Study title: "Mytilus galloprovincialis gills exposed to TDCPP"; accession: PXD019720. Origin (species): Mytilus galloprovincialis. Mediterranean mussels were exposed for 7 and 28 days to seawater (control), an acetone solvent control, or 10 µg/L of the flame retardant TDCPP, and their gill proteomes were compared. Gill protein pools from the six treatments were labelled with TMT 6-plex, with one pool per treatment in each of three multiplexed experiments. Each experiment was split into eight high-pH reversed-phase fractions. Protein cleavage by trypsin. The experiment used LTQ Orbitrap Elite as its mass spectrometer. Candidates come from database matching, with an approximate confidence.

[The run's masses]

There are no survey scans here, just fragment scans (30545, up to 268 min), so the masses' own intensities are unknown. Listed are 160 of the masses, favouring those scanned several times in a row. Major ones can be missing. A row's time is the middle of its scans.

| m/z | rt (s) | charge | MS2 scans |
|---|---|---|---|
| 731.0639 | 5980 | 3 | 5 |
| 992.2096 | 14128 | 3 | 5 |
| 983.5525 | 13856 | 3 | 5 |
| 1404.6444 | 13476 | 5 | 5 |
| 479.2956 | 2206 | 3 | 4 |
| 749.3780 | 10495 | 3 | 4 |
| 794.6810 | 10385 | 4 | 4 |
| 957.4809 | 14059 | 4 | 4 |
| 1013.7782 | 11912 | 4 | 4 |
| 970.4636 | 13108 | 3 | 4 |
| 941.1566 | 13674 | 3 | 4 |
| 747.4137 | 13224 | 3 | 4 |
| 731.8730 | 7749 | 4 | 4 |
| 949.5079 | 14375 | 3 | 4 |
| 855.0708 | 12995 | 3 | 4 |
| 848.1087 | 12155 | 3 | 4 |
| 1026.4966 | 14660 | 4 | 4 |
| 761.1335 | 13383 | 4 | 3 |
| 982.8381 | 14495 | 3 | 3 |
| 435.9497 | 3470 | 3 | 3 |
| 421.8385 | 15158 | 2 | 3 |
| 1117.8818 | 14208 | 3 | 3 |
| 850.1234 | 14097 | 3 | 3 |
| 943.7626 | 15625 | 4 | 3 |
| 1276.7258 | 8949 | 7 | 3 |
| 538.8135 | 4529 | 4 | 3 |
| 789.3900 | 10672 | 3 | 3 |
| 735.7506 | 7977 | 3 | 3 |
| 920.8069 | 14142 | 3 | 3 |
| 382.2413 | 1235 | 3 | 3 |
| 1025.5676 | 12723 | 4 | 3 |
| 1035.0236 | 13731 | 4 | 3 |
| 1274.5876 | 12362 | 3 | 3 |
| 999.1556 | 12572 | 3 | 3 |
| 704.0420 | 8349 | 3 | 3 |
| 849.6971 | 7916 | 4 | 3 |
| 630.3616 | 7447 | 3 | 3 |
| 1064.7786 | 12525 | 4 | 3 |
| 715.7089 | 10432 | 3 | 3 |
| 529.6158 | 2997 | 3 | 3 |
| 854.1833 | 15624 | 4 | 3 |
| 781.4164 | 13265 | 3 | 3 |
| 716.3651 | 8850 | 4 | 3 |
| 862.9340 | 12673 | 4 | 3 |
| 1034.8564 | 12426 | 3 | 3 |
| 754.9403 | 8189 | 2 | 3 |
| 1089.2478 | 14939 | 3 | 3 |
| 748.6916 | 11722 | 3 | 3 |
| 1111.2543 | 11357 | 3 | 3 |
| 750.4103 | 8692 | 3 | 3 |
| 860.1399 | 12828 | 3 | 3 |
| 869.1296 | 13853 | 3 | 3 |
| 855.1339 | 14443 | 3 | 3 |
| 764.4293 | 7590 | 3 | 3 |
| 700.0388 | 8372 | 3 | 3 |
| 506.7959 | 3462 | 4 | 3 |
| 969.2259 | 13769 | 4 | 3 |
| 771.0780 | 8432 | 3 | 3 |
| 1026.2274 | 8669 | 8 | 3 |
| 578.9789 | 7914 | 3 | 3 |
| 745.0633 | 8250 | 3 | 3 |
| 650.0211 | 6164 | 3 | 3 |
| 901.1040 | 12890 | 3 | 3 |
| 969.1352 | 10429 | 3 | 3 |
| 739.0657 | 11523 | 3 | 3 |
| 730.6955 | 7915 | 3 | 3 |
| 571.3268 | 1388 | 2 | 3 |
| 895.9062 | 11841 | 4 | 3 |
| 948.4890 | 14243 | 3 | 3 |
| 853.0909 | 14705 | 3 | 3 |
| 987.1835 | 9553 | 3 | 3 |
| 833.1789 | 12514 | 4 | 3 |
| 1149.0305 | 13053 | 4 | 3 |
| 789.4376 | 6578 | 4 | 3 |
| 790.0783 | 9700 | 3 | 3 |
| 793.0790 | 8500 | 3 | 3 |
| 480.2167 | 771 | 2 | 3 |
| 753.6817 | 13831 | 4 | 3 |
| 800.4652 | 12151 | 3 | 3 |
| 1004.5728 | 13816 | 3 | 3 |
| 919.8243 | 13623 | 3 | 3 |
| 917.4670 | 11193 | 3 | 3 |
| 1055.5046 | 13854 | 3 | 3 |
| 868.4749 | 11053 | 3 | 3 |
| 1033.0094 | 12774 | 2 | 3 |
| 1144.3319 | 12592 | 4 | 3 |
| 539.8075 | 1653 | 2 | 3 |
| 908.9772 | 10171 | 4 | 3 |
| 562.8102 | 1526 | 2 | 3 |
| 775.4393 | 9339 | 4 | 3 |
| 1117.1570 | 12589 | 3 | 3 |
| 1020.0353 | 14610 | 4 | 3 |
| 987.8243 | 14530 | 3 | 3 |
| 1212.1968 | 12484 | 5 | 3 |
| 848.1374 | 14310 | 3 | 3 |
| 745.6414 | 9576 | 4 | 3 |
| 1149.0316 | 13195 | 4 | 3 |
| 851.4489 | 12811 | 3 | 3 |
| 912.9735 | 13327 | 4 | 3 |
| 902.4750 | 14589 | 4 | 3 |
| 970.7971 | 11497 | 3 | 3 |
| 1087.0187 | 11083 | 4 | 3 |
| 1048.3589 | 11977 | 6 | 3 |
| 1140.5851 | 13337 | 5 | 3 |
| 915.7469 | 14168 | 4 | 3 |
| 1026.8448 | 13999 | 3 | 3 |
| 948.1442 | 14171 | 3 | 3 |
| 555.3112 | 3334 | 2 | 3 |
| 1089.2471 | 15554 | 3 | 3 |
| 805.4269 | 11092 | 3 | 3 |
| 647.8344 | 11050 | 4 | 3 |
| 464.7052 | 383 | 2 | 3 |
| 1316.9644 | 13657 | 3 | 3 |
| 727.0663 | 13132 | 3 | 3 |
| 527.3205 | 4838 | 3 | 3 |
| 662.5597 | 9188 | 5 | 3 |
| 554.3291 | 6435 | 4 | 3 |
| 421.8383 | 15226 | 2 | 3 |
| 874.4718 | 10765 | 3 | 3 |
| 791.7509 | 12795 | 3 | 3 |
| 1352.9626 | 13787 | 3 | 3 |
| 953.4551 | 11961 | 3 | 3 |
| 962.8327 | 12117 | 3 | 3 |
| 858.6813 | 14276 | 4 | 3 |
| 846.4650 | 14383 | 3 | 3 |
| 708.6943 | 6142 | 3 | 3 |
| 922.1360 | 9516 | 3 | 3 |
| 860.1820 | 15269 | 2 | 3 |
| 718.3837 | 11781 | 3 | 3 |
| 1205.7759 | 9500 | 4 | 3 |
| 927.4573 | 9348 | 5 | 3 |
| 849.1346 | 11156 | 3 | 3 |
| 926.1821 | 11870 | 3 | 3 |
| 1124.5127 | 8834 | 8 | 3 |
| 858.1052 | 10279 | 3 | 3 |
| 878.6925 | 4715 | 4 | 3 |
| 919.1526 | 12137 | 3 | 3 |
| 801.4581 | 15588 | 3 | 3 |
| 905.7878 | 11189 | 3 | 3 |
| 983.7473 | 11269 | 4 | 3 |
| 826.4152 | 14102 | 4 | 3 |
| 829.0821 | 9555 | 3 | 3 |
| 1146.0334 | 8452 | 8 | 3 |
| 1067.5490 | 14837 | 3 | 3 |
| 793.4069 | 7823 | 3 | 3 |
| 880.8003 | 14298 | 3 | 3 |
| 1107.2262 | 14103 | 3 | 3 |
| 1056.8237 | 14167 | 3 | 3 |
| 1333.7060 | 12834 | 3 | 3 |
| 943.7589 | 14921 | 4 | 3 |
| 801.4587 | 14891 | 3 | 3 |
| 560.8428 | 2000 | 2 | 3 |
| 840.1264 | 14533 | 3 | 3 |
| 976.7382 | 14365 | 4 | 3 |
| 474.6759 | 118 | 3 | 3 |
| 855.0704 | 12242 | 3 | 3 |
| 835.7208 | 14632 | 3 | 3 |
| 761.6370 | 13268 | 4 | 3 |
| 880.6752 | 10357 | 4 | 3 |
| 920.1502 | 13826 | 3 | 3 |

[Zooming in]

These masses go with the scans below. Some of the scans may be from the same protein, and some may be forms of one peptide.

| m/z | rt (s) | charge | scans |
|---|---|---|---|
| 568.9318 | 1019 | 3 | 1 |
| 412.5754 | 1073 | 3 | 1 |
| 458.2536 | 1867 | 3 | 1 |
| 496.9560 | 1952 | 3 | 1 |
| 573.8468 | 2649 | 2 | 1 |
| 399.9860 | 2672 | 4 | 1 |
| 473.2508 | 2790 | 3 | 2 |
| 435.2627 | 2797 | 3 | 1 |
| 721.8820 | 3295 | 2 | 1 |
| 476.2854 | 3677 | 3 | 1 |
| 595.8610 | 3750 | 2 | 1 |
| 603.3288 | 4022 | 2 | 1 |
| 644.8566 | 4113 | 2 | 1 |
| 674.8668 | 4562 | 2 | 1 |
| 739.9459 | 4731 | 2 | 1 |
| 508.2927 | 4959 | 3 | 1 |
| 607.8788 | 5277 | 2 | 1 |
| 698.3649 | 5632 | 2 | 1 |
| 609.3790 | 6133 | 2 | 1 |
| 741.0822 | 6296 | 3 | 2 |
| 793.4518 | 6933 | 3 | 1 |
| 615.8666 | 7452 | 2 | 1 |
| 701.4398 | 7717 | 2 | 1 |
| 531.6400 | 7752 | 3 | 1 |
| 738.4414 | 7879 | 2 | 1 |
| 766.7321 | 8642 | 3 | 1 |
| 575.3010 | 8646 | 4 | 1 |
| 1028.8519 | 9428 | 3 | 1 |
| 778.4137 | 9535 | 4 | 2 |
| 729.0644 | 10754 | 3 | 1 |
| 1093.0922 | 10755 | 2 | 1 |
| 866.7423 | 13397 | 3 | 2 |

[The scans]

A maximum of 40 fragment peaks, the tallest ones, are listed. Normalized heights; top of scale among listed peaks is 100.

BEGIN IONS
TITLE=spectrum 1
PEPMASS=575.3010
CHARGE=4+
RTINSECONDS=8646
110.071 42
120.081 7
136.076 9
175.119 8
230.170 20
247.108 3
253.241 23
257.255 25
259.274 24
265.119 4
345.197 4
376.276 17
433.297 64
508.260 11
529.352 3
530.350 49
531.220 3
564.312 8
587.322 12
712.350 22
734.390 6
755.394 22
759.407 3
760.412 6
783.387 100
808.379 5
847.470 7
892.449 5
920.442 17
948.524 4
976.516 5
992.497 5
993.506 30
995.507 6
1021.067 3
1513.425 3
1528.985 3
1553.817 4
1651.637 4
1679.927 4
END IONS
Top hit: [+229.1629]-DYFGAHTYELLDNPGK[+229.1629] (99%)
From: 6-phosphogluconate dehydrogenase, decarboxylating (MGAL_10B021916, A0A8B6H4C2)
Peaks accounted for:
m/z 783.387: b5
m/z 433.297: y2
m/z 530.350: y3
m/z 110.071: immonium H
m/z 712.350: b4
m/z 755.394: a5
m/z 230.170: tag ion
m/z 920.442: b6
m/z 376.276: y1
m/z 508.260: b2
m/z 136.076: immonium Y
m/z 120.081: immonium F
m/z 892.449: a6
m/z 345.197: b1
m/z 265.119: TY internal
m/z 531.220: HTYE internal
m/z 247.108: TY-H2O internal

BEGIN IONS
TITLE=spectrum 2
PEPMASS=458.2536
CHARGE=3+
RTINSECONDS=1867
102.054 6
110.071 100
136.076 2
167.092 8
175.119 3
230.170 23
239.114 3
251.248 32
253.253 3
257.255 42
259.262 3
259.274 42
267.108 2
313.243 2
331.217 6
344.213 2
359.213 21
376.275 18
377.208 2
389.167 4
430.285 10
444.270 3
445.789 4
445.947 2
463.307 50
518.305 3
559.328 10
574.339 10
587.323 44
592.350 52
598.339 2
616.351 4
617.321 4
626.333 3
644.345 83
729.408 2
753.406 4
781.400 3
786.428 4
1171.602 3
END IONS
Top hit: [+229.1629]-EVEGHESK[+229.1629] (99%)
From: Advillin (MGAL_10B091153, A0A8B6C281)
Peaks accounted for:
m/z 110.071: immonium H
m/z 644.345: b4
m/z 592.350: y3
m/z 463.307: y2
m/z 587.323: b3
m/z 230.170: tag ion
m/z 359.213: b1
m/z 376.275: y1
m/z 430.285: a2
m/z 559.328: a3
m/z 574.339: y3-H2O
m/z 102.054: immonium E
m/z 331.217: a1
m/z 753.406: a5
m/z 616.351: a4
m/z 786.428: y5
m/z 626.333: b4-H2O
m/z 239.114: HE-CO internal
m/z 781.400: b5
m/z 267.108: HE internal
m/z 729.408: y4

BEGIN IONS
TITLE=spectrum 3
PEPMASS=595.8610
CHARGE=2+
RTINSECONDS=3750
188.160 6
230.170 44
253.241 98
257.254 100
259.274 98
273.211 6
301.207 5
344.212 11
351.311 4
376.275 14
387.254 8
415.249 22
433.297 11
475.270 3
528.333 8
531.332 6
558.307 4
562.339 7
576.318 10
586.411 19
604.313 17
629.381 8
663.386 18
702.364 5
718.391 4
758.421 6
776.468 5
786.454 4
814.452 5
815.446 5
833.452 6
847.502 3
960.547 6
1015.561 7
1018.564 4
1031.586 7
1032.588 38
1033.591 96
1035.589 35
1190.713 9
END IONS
Top hit: [+229.1629]-NAITEGK[+229.1629] (98%)
From: MICOS complex subunit MIC60 (MGAL_10B032260, A0A8B6F587)
Peaks accounted for:
m/z 230.170: tag ion
m/z 415.249: b2
m/z 663.386: y4
m/z 376.275: y1
m/z 344.212: b1
m/z 433.297: y2
m/z 1190.713: parent
m/z 629.381: b4
m/z 528.333: b3
m/z 387.254: a2
m/z 562.339: y3
m/z 758.421: b5
m/z 815.446: b6
m/z 776.468: y5
m/z 847.502: y6

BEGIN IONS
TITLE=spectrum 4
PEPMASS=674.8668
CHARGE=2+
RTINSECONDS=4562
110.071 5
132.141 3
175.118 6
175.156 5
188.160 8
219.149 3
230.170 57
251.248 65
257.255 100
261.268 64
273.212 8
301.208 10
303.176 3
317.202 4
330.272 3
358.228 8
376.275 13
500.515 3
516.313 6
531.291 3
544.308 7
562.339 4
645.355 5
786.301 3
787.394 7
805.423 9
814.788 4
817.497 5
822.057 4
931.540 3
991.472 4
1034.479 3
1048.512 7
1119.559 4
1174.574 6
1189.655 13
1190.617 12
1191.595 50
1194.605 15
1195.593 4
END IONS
Top hit: [+229.1629]-AGWENGEK[+229.1629] (45%)
From: Advillin (MGAL_10B091153, A0A8B6C281), if the peptide is right
Peaks accounted for:
m/z 230.170: tag ion
m/z 376.275: y1
m/z 301.208: b1
m/z 805.423: y5
m/z 273.212: a1
m/z 358.228: b2
m/z 787.394: b5
m/z 544.308: b3
m/z 516.313: a3
m/z 562.339: y3

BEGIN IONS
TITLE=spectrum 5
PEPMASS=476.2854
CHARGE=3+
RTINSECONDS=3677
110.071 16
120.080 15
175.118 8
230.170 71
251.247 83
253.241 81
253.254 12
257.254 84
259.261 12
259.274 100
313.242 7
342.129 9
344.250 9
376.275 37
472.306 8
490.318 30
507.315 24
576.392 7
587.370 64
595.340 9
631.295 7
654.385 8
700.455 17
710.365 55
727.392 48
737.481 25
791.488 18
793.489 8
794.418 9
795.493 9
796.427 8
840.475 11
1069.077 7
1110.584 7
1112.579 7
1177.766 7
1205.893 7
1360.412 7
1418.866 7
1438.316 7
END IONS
Top hit: [+229.1629]-RPEDLPNK[+229.1629] (85%)
From: Adenylate/nucleoside-diphosphate kinase (MGAL_10B016192, A0A8B6EXD2)
Peaks accounted for:
m/z 230.170: tag ion
m/z 587.370: y3
m/z 710.365: b4-NH3
m/z 727.392: b4
m/z 376.275: y1
m/z 490.318: y2
m/z 700.455: y4
m/z 840.475: b5
m/z 342.129: PED internal
m/z 595.340: b3-NH3
m/z 472.306: y2-H2O

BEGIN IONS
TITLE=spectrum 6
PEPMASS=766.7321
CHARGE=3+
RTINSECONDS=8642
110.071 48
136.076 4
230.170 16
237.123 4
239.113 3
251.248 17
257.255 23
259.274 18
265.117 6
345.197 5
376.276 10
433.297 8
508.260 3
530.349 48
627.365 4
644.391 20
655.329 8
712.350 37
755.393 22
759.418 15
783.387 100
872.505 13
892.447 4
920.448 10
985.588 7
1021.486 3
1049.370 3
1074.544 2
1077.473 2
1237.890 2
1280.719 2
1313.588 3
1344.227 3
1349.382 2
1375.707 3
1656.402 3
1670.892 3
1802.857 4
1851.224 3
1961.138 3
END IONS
The same neutral mass as scan 1, at another charge and at about the same time. Shared peaks include scan 1's b1, b2, b4, b5, b6, y1, y2 and y3.
Top hit: [+229.1629]-DYFGAHTYELLDNPGK[+229.1629] (99%)
From: 6-phosphogluconate dehydrogenase, decarboxylating (MGAL_10B021916, A0A8B6H4C2)
Peaks accounted for:
m/z 783.387: b5
m/z 530.349: y3
m/z 110.071: immonium H
m/z 712.350: b4
m/z 755.393: a5
m/z 644.391: y4
m/z 230.170: tag ion
m/z 759.418: y5
m/z 872.505: y6
m/z 920.448: b6
m/z 376.276: y1
m/z 655.329: b3
m/z 433.297: y2
m/z 985.588: y7
m/z 265.117: TY internal
m/z 345.197: b1
m/z 136.076: immonium Y
m/z 892.447: a6
m/z 237.123: TY-CO internal
m/z 627.365: y4-NH3
m/z 239.113: HT internal
m/z 508.260: b2
m/z 1313.588: b9
m/z 1021.486: b7

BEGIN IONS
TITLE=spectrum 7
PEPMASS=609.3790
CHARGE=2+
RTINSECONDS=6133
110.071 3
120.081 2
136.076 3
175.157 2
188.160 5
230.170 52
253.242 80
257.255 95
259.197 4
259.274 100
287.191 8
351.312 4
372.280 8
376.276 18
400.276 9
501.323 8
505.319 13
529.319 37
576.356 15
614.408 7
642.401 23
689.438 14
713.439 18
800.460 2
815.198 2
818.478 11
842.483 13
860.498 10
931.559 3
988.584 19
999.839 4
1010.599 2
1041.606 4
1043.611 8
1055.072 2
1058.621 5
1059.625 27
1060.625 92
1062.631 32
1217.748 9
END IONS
Top hit: [+229.1629]-GLELAEK[+229.1629] (99%)
From: Actinin alpha (MGAL_10B074205, A0A8B6H3U1)
Peaks accounted for:
m/z 230.170: tag ion
m/z 529.319: b3
m/z 642.401: b4
m/z 713.439: b5
m/z 376.276: y1
m/z 576.356: y3
m/z 689.438: y4
m/z 505.319: y2
m/z 842.483: b6
m/z 818.478: y5
m/z 1217.748: parent
m/z 400.276: b2
m/z 287.191: b1
m/z 501.323: a3
m/z 372.280: a2
m/z 614.408: a4
m/z 259.197: a1
m/z 931.559: y6

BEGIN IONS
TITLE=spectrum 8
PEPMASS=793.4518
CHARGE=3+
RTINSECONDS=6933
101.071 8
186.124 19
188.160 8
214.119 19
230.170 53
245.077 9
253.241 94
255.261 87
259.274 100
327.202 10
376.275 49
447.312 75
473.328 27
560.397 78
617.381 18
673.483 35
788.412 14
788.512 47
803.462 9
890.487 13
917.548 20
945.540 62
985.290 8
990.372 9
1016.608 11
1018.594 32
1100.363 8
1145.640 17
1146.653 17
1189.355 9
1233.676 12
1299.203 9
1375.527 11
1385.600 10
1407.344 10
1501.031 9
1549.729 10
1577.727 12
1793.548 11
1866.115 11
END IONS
Top hit: [+229.1629]-K[+229.1629]NEDVTSQTEDILAK[+229.1629] (99%)
From: Uncharacterized protein (MGAL_10B085154, A0A8B6C705)
Peaks accounted for:
m/z 560.397: y3
m/z 447.312: y2
m/z 945.540: b4
m/z 230.170: tag ion
m/z 376.275: y1
m/z 788.512: y5
m/z 673.483: y4
m/z 1018.594: y7
m/z 917.548: y6
m/z 1146.653: y8
m/z 1145.640: b6
m/z 1233.676: y9
m/z 245.077: ED internal
m/z 101.071: immonium Q

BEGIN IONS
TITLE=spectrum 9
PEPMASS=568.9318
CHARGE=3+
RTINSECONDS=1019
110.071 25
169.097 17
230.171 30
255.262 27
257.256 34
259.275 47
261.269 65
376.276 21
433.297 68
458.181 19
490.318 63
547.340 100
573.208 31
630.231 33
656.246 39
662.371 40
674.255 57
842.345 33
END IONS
Top hit: C[+57.0215]TSHSTPANSDGGGK[+229.1629] (99%)
From: Uncharacterized protein (MGAL_10B030133, A0A8B6GHG6)
Peaks accounted for:
m/z 547.340: y4
m/z 433.297: y2
m/z 490.318: y3
m/z 674.255: b6
m/z 662.371: y5
m/z 656.246: b6-H2O
m/z 842.345: b8
m/z 573.208: b5
m/z 230.171: tag ion
m/z 110.071: immonium H
m/z 376.276: y1
m/z 169.097: PA internal

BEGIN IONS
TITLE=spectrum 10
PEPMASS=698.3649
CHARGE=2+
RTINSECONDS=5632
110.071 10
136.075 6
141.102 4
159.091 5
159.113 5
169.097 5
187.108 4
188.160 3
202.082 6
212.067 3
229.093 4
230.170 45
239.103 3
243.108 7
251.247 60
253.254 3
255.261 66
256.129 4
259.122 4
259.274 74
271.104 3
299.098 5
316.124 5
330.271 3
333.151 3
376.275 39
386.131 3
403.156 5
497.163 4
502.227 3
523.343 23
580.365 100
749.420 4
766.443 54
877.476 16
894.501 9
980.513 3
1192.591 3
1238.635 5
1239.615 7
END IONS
Top hit: VSSNNQWGFK[+229.1629] (99%)
From: Uncharacterized protein (MGAL_10B034270, A0A8B6H837)
Peaks accounted for:
m/z 580.365: y3
m/z 766.443: y4
m/z 230.170: tag ion
m/z 376.275: y1
m/z 523.343: y2
m/z 877.476: y5-NH3
m/z 894.501: y5
m/z 243.108: NQ internal
m/z 202.082: SN internal
m/z 159.113: a2
m/z 403.156: SSNN internal
m/z 159.091: immonium W
m/z 316.124: SNN internal
m/z 169.097: b2-H2O
m/z 229.093: NN internal
m/z 256.129: b3-H2O
m/z 749.420: y4-NH3
m/z 187.108: b2
m/z 502.227: b5
m/z 1192.591: y8-NH3

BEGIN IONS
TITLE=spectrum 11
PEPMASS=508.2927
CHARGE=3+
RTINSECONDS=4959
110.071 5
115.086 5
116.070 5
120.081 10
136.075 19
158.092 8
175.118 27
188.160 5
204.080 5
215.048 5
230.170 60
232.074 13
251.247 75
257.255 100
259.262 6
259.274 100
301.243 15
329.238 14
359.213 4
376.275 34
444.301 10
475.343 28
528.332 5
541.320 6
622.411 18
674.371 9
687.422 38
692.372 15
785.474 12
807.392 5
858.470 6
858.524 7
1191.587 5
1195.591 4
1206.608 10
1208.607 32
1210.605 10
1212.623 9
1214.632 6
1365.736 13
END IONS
Top hit: [+229.1629]-EK[+229.1629]DFLQER (85%)
From: Neurabin (MGAL_10B001781, A0A8B6DH68)
Peaks accounted for:
m/z 230.170: tag ion
m/z 175.118: y1
m/z 692.372: y5
m/z 120.081: immonium F
m/z 674.371: y5-H2O
m/z 158.092: y1-NH3
m/z 807.392: y6
m/z 359.213: b1

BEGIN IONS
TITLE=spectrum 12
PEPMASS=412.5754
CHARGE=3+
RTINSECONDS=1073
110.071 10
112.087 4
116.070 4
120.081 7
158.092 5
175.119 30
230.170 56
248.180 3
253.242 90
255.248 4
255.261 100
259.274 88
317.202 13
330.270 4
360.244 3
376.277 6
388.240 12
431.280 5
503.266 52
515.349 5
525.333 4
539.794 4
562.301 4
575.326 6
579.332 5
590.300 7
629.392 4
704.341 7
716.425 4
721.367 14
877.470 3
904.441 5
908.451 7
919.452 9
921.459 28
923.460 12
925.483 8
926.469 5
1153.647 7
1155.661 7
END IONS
Top hit: [+229.1629]-SADSNK[+229.1629]R (95%)
From: Neurabin (MGAL_10B001781, A0A8B6DH68)
Peaks accounted for:
m/z 230.170: tag ion
m/z 503.266: b3
m/z 175.119: y1
m/z 317.202: b1
m/z 388.240: b2
m/z 590.300: b4
m/z 704.341: b5
m/z 158.092: y1-NH3
m/z 515.349: y2-NH3
m/z 112.087: immonium R-NH3
m/z 716.425: y4-NH3
m/z 629.392: y3-NH3
m/z 562.301: a4
m/z 360.244: a2

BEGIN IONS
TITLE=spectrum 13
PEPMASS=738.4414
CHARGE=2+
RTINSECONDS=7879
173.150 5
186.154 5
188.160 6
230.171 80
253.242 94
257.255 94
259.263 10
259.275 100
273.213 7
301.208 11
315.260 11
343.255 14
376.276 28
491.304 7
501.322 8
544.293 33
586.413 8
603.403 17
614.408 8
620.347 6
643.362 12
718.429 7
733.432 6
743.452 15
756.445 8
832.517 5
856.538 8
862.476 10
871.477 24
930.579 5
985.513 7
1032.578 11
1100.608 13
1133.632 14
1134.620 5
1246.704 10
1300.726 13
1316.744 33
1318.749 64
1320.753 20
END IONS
Top hit: [+229.1629]-AQDVLDNLK[+229.1629] as its M+2 isotope (99%)
From: Laminin, beta 1 (MGAL_10B068290, A0A8B6D042)
Peaks accounted for:
m/z 230.171: tag ion
m/z 544.293: b3
m/z 376.276: y1
m/z 871.477: b6
m/z 603.403: y3
m/z 643.362: b4
m/z 301.208: b1
m/z 756.445: b5
m/z 718.429: y4
m/z 273.213: a1
m/z 985.513: b7
m/z 930.579: y6

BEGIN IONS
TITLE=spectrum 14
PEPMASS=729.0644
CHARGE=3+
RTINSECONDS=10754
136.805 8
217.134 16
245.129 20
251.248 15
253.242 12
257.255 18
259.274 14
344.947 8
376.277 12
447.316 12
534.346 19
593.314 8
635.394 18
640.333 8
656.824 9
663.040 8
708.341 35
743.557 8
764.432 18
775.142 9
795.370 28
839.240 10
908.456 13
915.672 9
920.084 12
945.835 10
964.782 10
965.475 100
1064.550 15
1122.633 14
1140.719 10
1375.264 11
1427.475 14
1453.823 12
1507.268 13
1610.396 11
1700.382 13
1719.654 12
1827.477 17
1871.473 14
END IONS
Top hit: [+229.1629]-EYADSLGVPFLETSAK[+229.1629] (99%)
From: Ras-related protein Rab-1A (MGAL_10B072540, A0A8B6HND2)
Peaks accounted for:
m/z 965.475: b7
m/z 708.341: b4
m/z 795.370: b5
m/z 245.129: PF internal
m/z 534.346: y3
m/z 635.394: y4
m/z 764.432: y5
m/z 217.134: PF-CO internal
m/z 1064.550: b8
m/z 908.456: b6
m/z 376.277: y1
m/z 447.316: y2
m/z 593.314: b3

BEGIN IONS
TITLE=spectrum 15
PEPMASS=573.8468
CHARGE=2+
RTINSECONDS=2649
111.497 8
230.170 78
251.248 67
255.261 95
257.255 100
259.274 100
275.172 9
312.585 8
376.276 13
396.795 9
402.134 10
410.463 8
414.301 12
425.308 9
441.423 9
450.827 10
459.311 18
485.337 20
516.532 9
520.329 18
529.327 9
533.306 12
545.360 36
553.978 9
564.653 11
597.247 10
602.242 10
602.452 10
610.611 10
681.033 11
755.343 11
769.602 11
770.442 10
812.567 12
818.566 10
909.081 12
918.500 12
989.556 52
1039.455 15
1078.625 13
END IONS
Top hit: no confident match

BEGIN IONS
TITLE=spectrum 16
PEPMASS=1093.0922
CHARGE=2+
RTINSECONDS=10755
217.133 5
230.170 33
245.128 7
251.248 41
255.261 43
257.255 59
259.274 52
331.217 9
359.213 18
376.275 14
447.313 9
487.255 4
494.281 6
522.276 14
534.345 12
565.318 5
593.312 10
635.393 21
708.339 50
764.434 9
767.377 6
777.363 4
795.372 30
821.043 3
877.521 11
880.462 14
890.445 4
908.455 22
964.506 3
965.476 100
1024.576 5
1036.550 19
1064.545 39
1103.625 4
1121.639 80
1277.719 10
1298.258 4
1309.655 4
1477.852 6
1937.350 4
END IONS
Same neutral mass as scan 14, at another charge and at about the same time. The peaks in common include scan 14's b6, b7, b8, y1, y2, y3, y4 and y5.
Top hit: [+229.1629]-EYADSLGVPFLETSAK[+229.1629] (99%)
From: Ras-related protein Rab-1A (MGAL_10B072540, A0A8B6HND2)
Peaks accounted for:
m/z 965.476: b7
m/z 1121.639: y8
m/z 708.339: b4
m/z 1064.545: b8
m/z 230.170: tag ion
m/z 795.372: b5
m/z 908.455: b6
m/z 635.393: y4
m/z 1036.550: a8
m/z 359.213: b1
m/z 880.462: a6
m/z 522.276: b2
m/z 376.275: y1
m/z 534.345: y3
m/z 877.521: y6
m/z 1277.719: y10
m/z 593.312: b3
m/z 447.313: y2
m/z 331.217: a1
m/z 764.434: y5
m/z 245.128: PF internal
m/z 494.281: a2
m/z 767.377: a5
m/z 1477.852: y12
m/z 217.133: PF-CO internal
m/z 565.318: a3
m/z 777.363: b5-H2O
m/z 487.255: PFLE internal
m/z 890.445: b6-H2O
m/z 1103.625: y8-H2O

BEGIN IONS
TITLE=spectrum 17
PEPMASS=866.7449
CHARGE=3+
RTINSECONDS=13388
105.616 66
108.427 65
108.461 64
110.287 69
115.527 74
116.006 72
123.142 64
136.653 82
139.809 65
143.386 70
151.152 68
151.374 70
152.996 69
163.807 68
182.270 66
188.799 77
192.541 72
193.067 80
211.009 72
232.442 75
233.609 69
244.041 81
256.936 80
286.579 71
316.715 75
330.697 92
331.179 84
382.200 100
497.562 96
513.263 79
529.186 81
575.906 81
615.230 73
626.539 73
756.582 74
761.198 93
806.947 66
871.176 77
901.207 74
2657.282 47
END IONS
Top hit: no confident match

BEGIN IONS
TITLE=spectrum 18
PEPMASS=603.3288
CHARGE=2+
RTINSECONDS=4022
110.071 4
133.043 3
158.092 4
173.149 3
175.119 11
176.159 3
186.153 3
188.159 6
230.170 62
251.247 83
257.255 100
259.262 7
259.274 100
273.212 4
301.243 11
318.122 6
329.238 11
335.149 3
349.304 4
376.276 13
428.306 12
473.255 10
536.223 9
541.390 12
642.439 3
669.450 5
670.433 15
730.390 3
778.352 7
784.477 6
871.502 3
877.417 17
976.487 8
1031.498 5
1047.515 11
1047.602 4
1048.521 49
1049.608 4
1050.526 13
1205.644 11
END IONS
Top hit: [+229.1629]-VVLENSC[+57.0215]R (99%)
From: Engulfment and cell motility protein 1 (MGAL_10B041568, A0A8B6HUT0)
Peaks accounted for:
m/z 230.170: tag ion
m/z 877.417: y7
m/z 670.433: b4
m/z 541.390: b3
m/z 428.306: b2
m/z 175.119: y1
m/z 1205.644: parent
m/z 301.243: a1
m/z 329.238: b1
m/z 536.223: y4
m/z 778.352: y6
m/z 784.477: b5
m/z 318.122: y2-NH3
m/z 158.092: y1-NH3
m/z 642.439: a4
m/z 335.149: y2
m/z 871.502: b6
m/z 133.043: immonium C(cam)

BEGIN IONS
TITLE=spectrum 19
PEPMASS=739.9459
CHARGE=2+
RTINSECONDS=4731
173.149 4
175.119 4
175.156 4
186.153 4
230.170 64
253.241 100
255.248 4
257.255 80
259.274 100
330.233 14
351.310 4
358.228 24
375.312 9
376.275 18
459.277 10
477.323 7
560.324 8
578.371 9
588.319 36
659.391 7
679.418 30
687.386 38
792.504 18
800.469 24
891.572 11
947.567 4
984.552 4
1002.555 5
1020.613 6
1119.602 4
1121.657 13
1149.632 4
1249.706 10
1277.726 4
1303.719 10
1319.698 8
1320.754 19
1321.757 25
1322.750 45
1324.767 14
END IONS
Top hit: [+229.1629]-QTEVITTTK[+229.1629] (99%)
From: MICOS complex subunit MIC60 (MGAL_10B032260, A0A8B6F587)
Peaks accounted for:
m/z 230.170: tag ion
m/z 687.386: b4
m/z 588.319: b3
m/z 679.418: y4
m/z 800.469: b5
m/z 358.228: b1
m/z 376.275: y1
m/z 792.504: y5
m/z 330.233: a1
m/z 1121.657: y8
m/z 891.572: y6
m/z 459.277: b2
m/z 578.371: y3
m/z 560.324: a3
m/z 477.323: y2
m/z 659.391: a4
m/z 1020.613: y7
m/z 984.552: b7-H2O

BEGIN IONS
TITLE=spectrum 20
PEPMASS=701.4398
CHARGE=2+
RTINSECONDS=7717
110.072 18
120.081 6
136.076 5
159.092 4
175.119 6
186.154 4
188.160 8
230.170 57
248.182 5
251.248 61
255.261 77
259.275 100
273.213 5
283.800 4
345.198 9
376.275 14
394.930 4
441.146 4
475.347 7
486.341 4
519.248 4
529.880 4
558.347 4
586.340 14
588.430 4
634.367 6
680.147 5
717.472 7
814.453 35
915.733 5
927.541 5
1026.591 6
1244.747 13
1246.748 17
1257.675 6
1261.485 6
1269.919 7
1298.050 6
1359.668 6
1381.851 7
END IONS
Top hit: [+229.1629]-DLQVEIVK[+229.1629] (99%)
From: Pumilio RNA-binding family (MGAL_10B090163, A0A8B6G0P4)
Peaks accounted for:
m/z 230.170: tag ion
m/z 814.453: b5
m/z 586.340: b3
m/z 376.275: y1
m/z 345.198: b1
m/z 475.347: y2
m/z 717.472: y4
m/z 927.541: b6
m/z 558.347: a3
m/z 588.430: y3

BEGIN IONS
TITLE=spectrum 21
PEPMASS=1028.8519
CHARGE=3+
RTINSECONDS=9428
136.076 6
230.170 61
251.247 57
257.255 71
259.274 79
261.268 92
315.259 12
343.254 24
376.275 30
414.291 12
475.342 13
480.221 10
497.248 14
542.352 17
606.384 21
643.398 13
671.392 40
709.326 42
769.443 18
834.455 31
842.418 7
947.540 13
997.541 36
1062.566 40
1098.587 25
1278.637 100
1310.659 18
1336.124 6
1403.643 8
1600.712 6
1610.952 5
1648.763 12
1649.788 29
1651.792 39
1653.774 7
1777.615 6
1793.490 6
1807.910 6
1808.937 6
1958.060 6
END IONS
Top hit: [+229.1629]-LAQEYIDTDPAGRDPDTPMYMVK[+229.1629] (99%)
From: Advillin (MGAL_10B091153, A0A8B6C281)
Peaks accounted for:
m/z 1278.637: b9
m/z 230.170: tag ion
m/z 671.392: b4
m/z 1062.566: b7
m/z 997.541: y6
m/z 834.455: b5
m/z 376.275: y1
m/z 1098.587: y7
m/z 343.254: b1
m/z 606.384: y3
m/z 1310.659: y9
m/z 769.443: y4
m/z 542.352: b3
m/z 497.248: PAGRD internal
m/z 643.398: a4
m/z 475.342: y2
m/z 947.540: b6
m/z 315.259: a1
m/z 414.291: b2
m/z 136.076: immonium Y
m/z 1336.124: y21²⁺

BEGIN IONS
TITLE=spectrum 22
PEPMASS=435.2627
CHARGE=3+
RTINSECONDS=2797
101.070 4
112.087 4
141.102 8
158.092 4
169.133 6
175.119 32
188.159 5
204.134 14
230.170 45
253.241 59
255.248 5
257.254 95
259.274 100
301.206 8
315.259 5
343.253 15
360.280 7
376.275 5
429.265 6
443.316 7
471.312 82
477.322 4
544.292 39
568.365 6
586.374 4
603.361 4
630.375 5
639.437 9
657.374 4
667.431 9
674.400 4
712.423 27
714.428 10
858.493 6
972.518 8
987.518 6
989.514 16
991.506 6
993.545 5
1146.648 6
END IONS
Top hit: [+229.1629]-AQDLK[+229.1629]DR (95%)
From: Laminin, beta 1 (MGAL_10B068290, A0A8B6D042)
Peaks accounted for:
m/z 230.170: tag ion
m/z 544.292: b3
m/z 175.119: y1
m/z 301.206: b1
m/z 858.493: y5-NH3
m/z 429.265: b2
m/z 630.375: y3-NH3
m/z 657.374: b4
m/z 158.092: y1-NH3
m/z 101.070: immonium Q
m/z 112.087: immonium R-NH3

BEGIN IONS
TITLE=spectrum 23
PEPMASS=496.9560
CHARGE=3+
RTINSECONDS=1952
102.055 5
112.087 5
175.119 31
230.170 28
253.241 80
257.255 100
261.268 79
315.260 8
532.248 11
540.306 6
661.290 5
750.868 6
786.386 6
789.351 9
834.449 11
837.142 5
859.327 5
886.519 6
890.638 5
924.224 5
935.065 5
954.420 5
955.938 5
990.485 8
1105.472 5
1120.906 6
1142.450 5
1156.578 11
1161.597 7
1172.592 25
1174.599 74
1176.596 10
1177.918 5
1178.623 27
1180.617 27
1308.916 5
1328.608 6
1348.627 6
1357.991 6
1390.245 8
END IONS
Top hit: [+229.1629]-IK[+229.1629]QENNER (90%)
From: Actinin alpha (MGAL_10B074205, A0A8B6H3U1)
Peaks accounted for:
m/z 175.119: y1
m/z 230.170: tag ion
m/z 532.248: y4
m/z 789.351: y6
m/z 315.260: a1
m/z 112.087: immonium R-NH3
m/z 102.055: immonium E
m/z 661.290: y5

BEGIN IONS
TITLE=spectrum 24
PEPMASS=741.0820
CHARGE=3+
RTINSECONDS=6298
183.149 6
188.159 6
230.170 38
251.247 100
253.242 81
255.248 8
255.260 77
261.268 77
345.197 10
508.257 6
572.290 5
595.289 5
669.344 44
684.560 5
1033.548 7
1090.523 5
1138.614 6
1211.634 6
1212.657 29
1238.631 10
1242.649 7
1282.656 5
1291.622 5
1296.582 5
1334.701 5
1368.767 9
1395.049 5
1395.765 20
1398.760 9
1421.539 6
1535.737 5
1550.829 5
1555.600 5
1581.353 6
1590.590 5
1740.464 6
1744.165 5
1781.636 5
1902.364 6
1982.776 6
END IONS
Top hit: [+229.1629]-DYSK[+229.1629]GEGK[+229.1629]PPIEDV (99%)
From: Uncharacterized protein (MGAL_10B034270, A0A8B6H837)
Peaks accounted for:
m/z 669.344: y6
m/z 230.170: tag ion
m/z 1212.657: y9
m/z 345.197: b1
m/z 1138.614: b6
m/z 508.257: b2
m/z 595.289: b3
m/z 572.290: y5

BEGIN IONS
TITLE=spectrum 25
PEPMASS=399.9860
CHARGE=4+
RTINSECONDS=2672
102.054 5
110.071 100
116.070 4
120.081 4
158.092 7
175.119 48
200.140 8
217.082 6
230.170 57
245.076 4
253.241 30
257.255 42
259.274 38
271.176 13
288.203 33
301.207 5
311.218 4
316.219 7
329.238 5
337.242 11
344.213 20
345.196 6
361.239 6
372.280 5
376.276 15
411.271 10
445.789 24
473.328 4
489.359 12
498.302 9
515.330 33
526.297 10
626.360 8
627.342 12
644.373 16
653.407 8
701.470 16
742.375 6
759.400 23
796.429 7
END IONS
Top hit: [+229.1629]-NK[+229.1629]HDENLLR (99%)
From: prostaglandin-endoperoxide synthase (MGAL_10B072841, A0A8B6H908)
Peaks accounted for:
m/z 110.071: immonium H
m/z 230.170: tag ion
m/z 175.119: y1
m/z 515.330: y4
m/z 288.203: y2
m/z 759.400: y6
m/z 344.213: b1
m/z 701.470: b2
m/z 644.373: y5
m/z 271.176: y2-NH3
m/z 627.342: y5-NH3
m/z 498.302: y4-NH3
m/z 626.360: y5-H2O
m/z 158.092: y1-NH3
m/z 316.219: a1
m/z 217.082: DE-CO internal
m/z 742.375: y6-NH3
m/z 102.054: immonium E
m/z 245.076: DE internal

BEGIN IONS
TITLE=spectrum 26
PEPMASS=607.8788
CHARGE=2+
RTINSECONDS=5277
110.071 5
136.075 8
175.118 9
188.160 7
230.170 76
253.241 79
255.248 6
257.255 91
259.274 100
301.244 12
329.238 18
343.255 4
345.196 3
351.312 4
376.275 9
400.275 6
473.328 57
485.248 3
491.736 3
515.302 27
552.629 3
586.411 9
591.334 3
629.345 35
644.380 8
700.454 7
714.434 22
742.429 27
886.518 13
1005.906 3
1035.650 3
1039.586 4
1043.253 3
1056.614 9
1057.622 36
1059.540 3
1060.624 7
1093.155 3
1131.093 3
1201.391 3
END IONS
Top hit: [+229.1629]-VADNLPK[+229.1629] (99%)
From: Zinc finger RNA-binding protein (MGAL_10B066543, A0A8B6FFE1)
Peaks accounted for:
m/z 230.170: tag ion
m/z 473.328: y2
m/z 629.345: b4
m/z 515.302: b3
m/z 742.429: b5
m/z 714.434: a5
m/z 329.238: b1
m/z 886.518: y6
m/z 301.244: a1
m/z 376.275: y1
m/z 586.411: y3
m/z 700.454: y4
m/z 400.275: b2

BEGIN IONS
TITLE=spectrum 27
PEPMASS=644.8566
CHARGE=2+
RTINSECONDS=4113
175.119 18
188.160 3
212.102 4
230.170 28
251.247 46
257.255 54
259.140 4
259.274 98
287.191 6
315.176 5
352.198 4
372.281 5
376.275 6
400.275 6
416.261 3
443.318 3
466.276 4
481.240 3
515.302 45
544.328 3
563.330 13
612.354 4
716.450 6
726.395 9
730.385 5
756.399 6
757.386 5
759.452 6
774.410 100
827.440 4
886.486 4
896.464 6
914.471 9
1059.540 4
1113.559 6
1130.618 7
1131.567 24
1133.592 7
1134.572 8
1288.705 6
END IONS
Top hit: [+229.1629]-GLDPNTSVTR (99%)
From: Advillin (MGAL_10B091153, A0A8B6C281)
Peaks accounted for:
m/z 774.410: y7
m/z 515.302: b3
m/z 230.170: tag ion
m/z 175.119: y1
m/z 726.395: b5
m/z 914.471: b7
m/z 400.275: b2
m/z 896.464: b7-H2O
m/z 1288.705: parent
m/z 756.399: y7-H2O
m/z 287.191: b1
m/z 372.281: a2
m/z 757.386: y7-NH3
m/z 259.140: y2-NH3
m/z 612.354: b4
m/z 886.486: a7
m/z 827.440: b6

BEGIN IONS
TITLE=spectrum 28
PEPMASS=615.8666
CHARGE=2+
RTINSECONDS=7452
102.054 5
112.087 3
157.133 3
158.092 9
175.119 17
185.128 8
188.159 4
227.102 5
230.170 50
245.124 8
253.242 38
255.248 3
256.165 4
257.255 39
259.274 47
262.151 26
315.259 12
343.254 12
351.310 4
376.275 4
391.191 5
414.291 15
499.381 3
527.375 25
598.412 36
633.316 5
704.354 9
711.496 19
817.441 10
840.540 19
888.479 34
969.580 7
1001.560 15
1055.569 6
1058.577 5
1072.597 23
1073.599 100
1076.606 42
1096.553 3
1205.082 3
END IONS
Top hit: [+229.1629]-LALALEESR (99%)
From: Epsin (MGAL_10B004410, A0A8B6GBV6)
Peaks accounted for:
m/z 230.170: tag ion
m/z 598.412: b4
m/z 888.479: y8
m/z 262.151: y2
m/z 527.375: b3
m/z 711.496: b5
m/z 840.540: b6
m/z 175.119: y1
m/z 414.291: b2
m/z 343.254: b1
m/z 315.259: a1
m/z 817.441: y7
m/z 704.354: y6
m/z 158.092: y1-NH3
m/z 245.124: y2-NH3
m/z 969.580: b7
m/z 633.316: y5
m/z 391.191: y3
m/z 102.054: immonium E
m/z 256.165: ALA internal
m/z 112.087: immonium R-NH3
m/z 499.381: a3

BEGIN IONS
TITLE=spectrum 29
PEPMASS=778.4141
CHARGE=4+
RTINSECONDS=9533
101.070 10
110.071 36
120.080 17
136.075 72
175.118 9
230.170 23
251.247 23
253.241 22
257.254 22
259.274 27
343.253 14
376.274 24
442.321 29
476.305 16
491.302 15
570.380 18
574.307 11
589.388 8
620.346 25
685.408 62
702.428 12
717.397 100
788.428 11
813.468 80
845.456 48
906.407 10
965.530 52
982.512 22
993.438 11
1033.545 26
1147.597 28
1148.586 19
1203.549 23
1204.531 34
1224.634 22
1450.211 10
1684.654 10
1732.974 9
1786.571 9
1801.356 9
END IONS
Top hit: [+229.1629]-LVQDQYGNYVIQHVLEHGAPEDK[+229.1629] (99%)
From: Pumilio RNA-binding family (MGAL_10B090163, A0A8B6G0P4)
Peaks accounted for:
m/z 717.397: y4
m/z 813.468: b5
m/z 136.075: immonium Y
m/z 685.408: b4
m/z 845.456: y6
m/z 110.071: immonium H
m/z 442.321: b2
m/z 1147.597: b8
m/z 1033.545: b7
m/z 620.346: y3
m/z 376.274: y1
m/z 230.170: tag ion
m/z 982.512: y7
m/z 1224.634: y9
m/z 570.380: b3
m/z 491.302: y2
m/z 343.253: b1
m/z 788.428: y5
m/z 101.070: immonium Q

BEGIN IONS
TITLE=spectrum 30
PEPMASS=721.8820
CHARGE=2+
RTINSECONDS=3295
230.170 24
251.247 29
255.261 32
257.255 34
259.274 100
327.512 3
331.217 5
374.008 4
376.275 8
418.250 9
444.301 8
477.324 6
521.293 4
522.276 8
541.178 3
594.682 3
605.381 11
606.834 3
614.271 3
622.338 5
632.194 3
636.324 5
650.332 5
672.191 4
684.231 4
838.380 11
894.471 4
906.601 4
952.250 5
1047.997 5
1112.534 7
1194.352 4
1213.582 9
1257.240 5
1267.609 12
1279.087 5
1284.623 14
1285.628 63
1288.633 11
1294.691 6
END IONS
Top hit: [+229.1629]-TSMSSDGATK[+229.1629] (90%)
From: BTB/POZ domain-containing protein 3/6 (MGAL_10B055409, A0A8B6BUM8)
Peaks accounted for:
m/z 230.170: tag ion
m/z 838.380: b6
m/z 605.381: y4
m/z 418.250: b2
m/z 376.275: y1
m/z 1112.534: y9
m/z 477.324: y2
m/z 331.217: b1
m/z 636.324: b4
m/z 894.471: y7
m/z 521.293: a3

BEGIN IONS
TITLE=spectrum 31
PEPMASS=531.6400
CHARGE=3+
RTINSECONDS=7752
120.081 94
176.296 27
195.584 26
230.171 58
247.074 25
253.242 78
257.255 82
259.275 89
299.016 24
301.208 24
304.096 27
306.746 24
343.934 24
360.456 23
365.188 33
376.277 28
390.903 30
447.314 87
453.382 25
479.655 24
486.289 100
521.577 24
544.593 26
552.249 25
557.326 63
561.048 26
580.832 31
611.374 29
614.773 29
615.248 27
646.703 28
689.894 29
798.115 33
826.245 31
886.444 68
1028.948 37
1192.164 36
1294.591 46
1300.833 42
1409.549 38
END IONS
Top hit: [+229.1629]-AGQAVDDFIAK[+229.1629] (99%)
From: 6-phosphogluconate dehydrogenase, decarboxylating (MGAL_10B021916, A0A8B6H4C2)
Peaks accounted for:
m/z 486.289: b3
m/z 120.081: immonium F
m/z 447.314: y2
m/z 886.444: b7
m/z 557.326: b4
m/z 230.171: tag ion
m/z 376.277: y1
m/z 301.208: b1

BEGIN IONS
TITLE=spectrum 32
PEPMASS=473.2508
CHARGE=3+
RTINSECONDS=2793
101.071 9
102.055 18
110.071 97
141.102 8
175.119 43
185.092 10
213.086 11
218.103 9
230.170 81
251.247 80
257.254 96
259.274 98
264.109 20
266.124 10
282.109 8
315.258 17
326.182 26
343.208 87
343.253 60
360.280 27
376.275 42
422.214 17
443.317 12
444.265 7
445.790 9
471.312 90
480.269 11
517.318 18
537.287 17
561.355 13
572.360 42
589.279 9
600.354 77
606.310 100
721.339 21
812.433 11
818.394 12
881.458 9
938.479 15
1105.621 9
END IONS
Top hit: [+229.1629]-LQEPDS[-18.0106]GHPAR (90%)
From: Advillin (MGAL_10B091153, A0A8B6C281)
Peaks accounted for:
m/z 606.310: y6
m/z 110.071: immonium H
m/z 471.312: b2
m/z 343.208: y3
m/z 230.170: tag ion
m/z 600.354: b3
m/z 343.253: b1
m/z 175.119: y1
m/z 572.360: a3
m/z 326.182: y3-NH3
m/z 721.339: y7
m/z 264.109: S[-18.0106]GH internal
m/z 102.055: immonium E
m/z 537.287: y5
m/z 315.258: a1
m/z 938.479: b7
m/z 818.394: y8
m/z 443.317: a2
m/z 480.269: y4
m/z 213.086: PD internal
m/z 812.433: b5
m/z 185.092: PD-CO internal
m/z 881.458: b6
m/z 589.279: y6-NH3
m/z 101.071: immonium Q
m/z 282.109: PDS[-18.0106] internal

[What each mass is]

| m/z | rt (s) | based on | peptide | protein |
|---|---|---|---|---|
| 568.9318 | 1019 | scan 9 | C[+57.0215]TSHSTPANSDGGGK[+229.1629] | Uncharacterized protein (A0A8B6GHG6) |
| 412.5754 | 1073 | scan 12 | [+229.1629]-SADSNK[+229.1629]R | Neurabin (A0A8B6DH68) |
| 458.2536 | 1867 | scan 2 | [+229.1629]-EVEGHESK[+229.1629] | Advillin (A0A8B6C281) |
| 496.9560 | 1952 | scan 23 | [+229.1629]-IK[+229.1629]QENNER | Actinin alpha (A0A8B6H3U1) |
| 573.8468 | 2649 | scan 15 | unassigned | - |
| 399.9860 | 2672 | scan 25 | [+229.1629]-NK[+229.1629]HDENLLR | prostaglandin-endoperoxide synthase (A0A8B6H908) |
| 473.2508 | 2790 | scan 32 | [+229.1629]-LQEPDS[-18.0106]GHPAR | Advillin (A0A8B6C281) |
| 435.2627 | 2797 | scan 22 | [+229.1629]-AQDLK[+229.1629]DR | Laminin, beta 1 (A0A8B6D042) |
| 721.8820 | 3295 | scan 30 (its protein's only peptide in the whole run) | [+229.1629]-TSMSSDGATK[+229.1629] | BTB/POZ domain-containing protein 3/6 (A0A8B6BUM8) (rests on one peptide) |
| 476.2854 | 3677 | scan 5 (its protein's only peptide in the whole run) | [+229.1629]-RPEDLPNK[+229.1629] | Adenylate/nucleoside-diphosphate kinase (A0A8B6EXD2) (rests on one peptide) |
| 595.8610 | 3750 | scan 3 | [+229.1629]-NAITEGK[+229.1629] | MICOS complex subunit MIC60 (A0A8B6F587) |
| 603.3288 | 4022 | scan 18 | [+229.1629]-VVLENSC[+57.0215]R | Engulfment and cell motility protein 1 (A0A8B6HUT0) |
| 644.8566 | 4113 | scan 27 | [+229.1629]-GLDPNTSVTR | Advillin (A0A8B6C281) |
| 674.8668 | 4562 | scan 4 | [+229.1629]-AGWENGEK[+229.1629] (only a guess) | Advillin (A0A8B6C281), if the peptide is right |
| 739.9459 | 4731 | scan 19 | [+229.1629]-QTEVITTTK[+229.1629] | MICOS complex subunit MIC60 (A0A8B6F587) |
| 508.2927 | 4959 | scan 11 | [+229.1629]-EK[+229.1629]DFLQER | Neurabin (A0A8B6DH68) |
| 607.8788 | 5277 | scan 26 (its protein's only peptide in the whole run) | [+229.1629]-VADNLPK[+229.1629] | Zinc finger RNA-binding protein (A0A8B6FFE1) (rests on one peptide) |
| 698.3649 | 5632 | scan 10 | VSSNNQWGFK[+229.1629] | Uncharacterized protein (A0A8B6H837) |
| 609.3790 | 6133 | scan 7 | [+229.1629]-GLELAEK[+229.1629] | Actinin alpha (A0A8B6H3U1) |
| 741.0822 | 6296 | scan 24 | [+229.1629]-DYSK[+229.1629]GEGK[+229.1629]PPIEDV | Uncharacterized protein (A0A8B6H837) |
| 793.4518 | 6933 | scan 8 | [+229.1629]-K[+229.1629]NEDVTSQTEDILAK[+229.1629] | Uncharacterized protein (A0A8B6C705) |
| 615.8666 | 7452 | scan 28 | [+229.1629]-LALALEESR | Epsin (A0A8B6GBV6) |
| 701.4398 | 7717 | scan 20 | [+229.1629]-DLQVEIVK[+229.1629] | Pumilio RNA-binding family (A0A8B6G0P4) |
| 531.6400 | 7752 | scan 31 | [+229.1629]-AGQAVDDFIAK[+229.1629] | 6-phosphogluconate dehydrogenase, decarboxylating (A0A8B6H4C2) |
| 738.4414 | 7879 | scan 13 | [+229.1629]-AQDVLDNLK[+229.1629] as its M+2 isotope | Laminin, beta 1 (A0A8B6D042) |
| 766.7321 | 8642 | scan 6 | [+229.1629]-DYFGAHTYELLDNPGK[+229.1629] | 6-phosphogluconate dehydrogenase, decarboxylating (A0A8B6H4C2) |
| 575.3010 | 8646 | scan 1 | [+229.1629]-DYFGAHTYELLDNPGK[+229.1629] | 6-phosphogluconate dehydrogenase, decarboxylating (A0A8B6H4C2) |
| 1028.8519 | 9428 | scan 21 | [+229.1629]-LAQEYIDTDPAGRDPDTPMYMVK[+229.1629] | Advillin (A0A8B6C281) |
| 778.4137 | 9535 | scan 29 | [+229.1629]-LVQDQYGNYVIQHVLEHGAPEDK[+229.1629] | Pumilio RNA-binding family (A0A8B6G0P4) |
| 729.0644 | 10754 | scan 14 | [+229.1629]-EYADSLGVPFLETSAK[+229.1629] | Ras-related protein Rab-1A (A0A8B6HND2) |
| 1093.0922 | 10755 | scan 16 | [+229.1629]-EYADSLGVPFLETSAK[+229.1629] | Ras-related protein Rab-1A (A0A8B6HND2) |
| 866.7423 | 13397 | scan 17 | unassigned | - |

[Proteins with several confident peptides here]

- Scans 1, 6 and 31: 2 peptides of 6-phosphogluconate dehydrogenase, decarboxylating (MGAL_10B021916, A0A8B6H4C2). These scans cover residues 128-138 and 494-509 of its 529 residues.
- Scans 2, 21, 27 and 32: 4 peptides of Advillin (MGAL_10B091153, A0A8B6C281). These scans cover residues 100-107, 331-340, 618-628 and 685-707 of its 794 residues. Scan 4 may belong here too.
- Scans 3 and 19: 2 peptides of MICOS complex subunit MIC60 (MGAL_10B032260, A0A8B6F587). These scans cover residues 215-223 and 279-285 of its 715 residues.
- Scans 7 and 23: 2 peptides of Actinin alpha (MGAL_10B074205, A0A8B6H3U1). These scans cover residues 180-186 and 432-439 of its 701 residues.
- Scans 10 and 24: 2 peptides of Uncharacterized protein (MGAL_10B034270, A0A8B6H837). These scans cover residues 77-86 and 96-109 of its 109 residues.
- Scans 11 and 12: 2 peptides of Neurabin (MGAL_10B001781, A0A8B6DH68). These scans cover residues 296-302 and 1247-1254 of its 1738 residues.
- Scans 13 and 22: 2 peptides of Laminin, beta 1 (MGAL_10B068290, A0A8B6D042). These scans cover residues 1567-1575 and 1693-1699 of its 1761 residues.
- Scans 20 and 29: 2 peptides of Pumilio RNA-binding family (MGAL_10B090163, A0A8B6G0P4). These scans cover residues 413-420 and 501-523 of its 652 residues.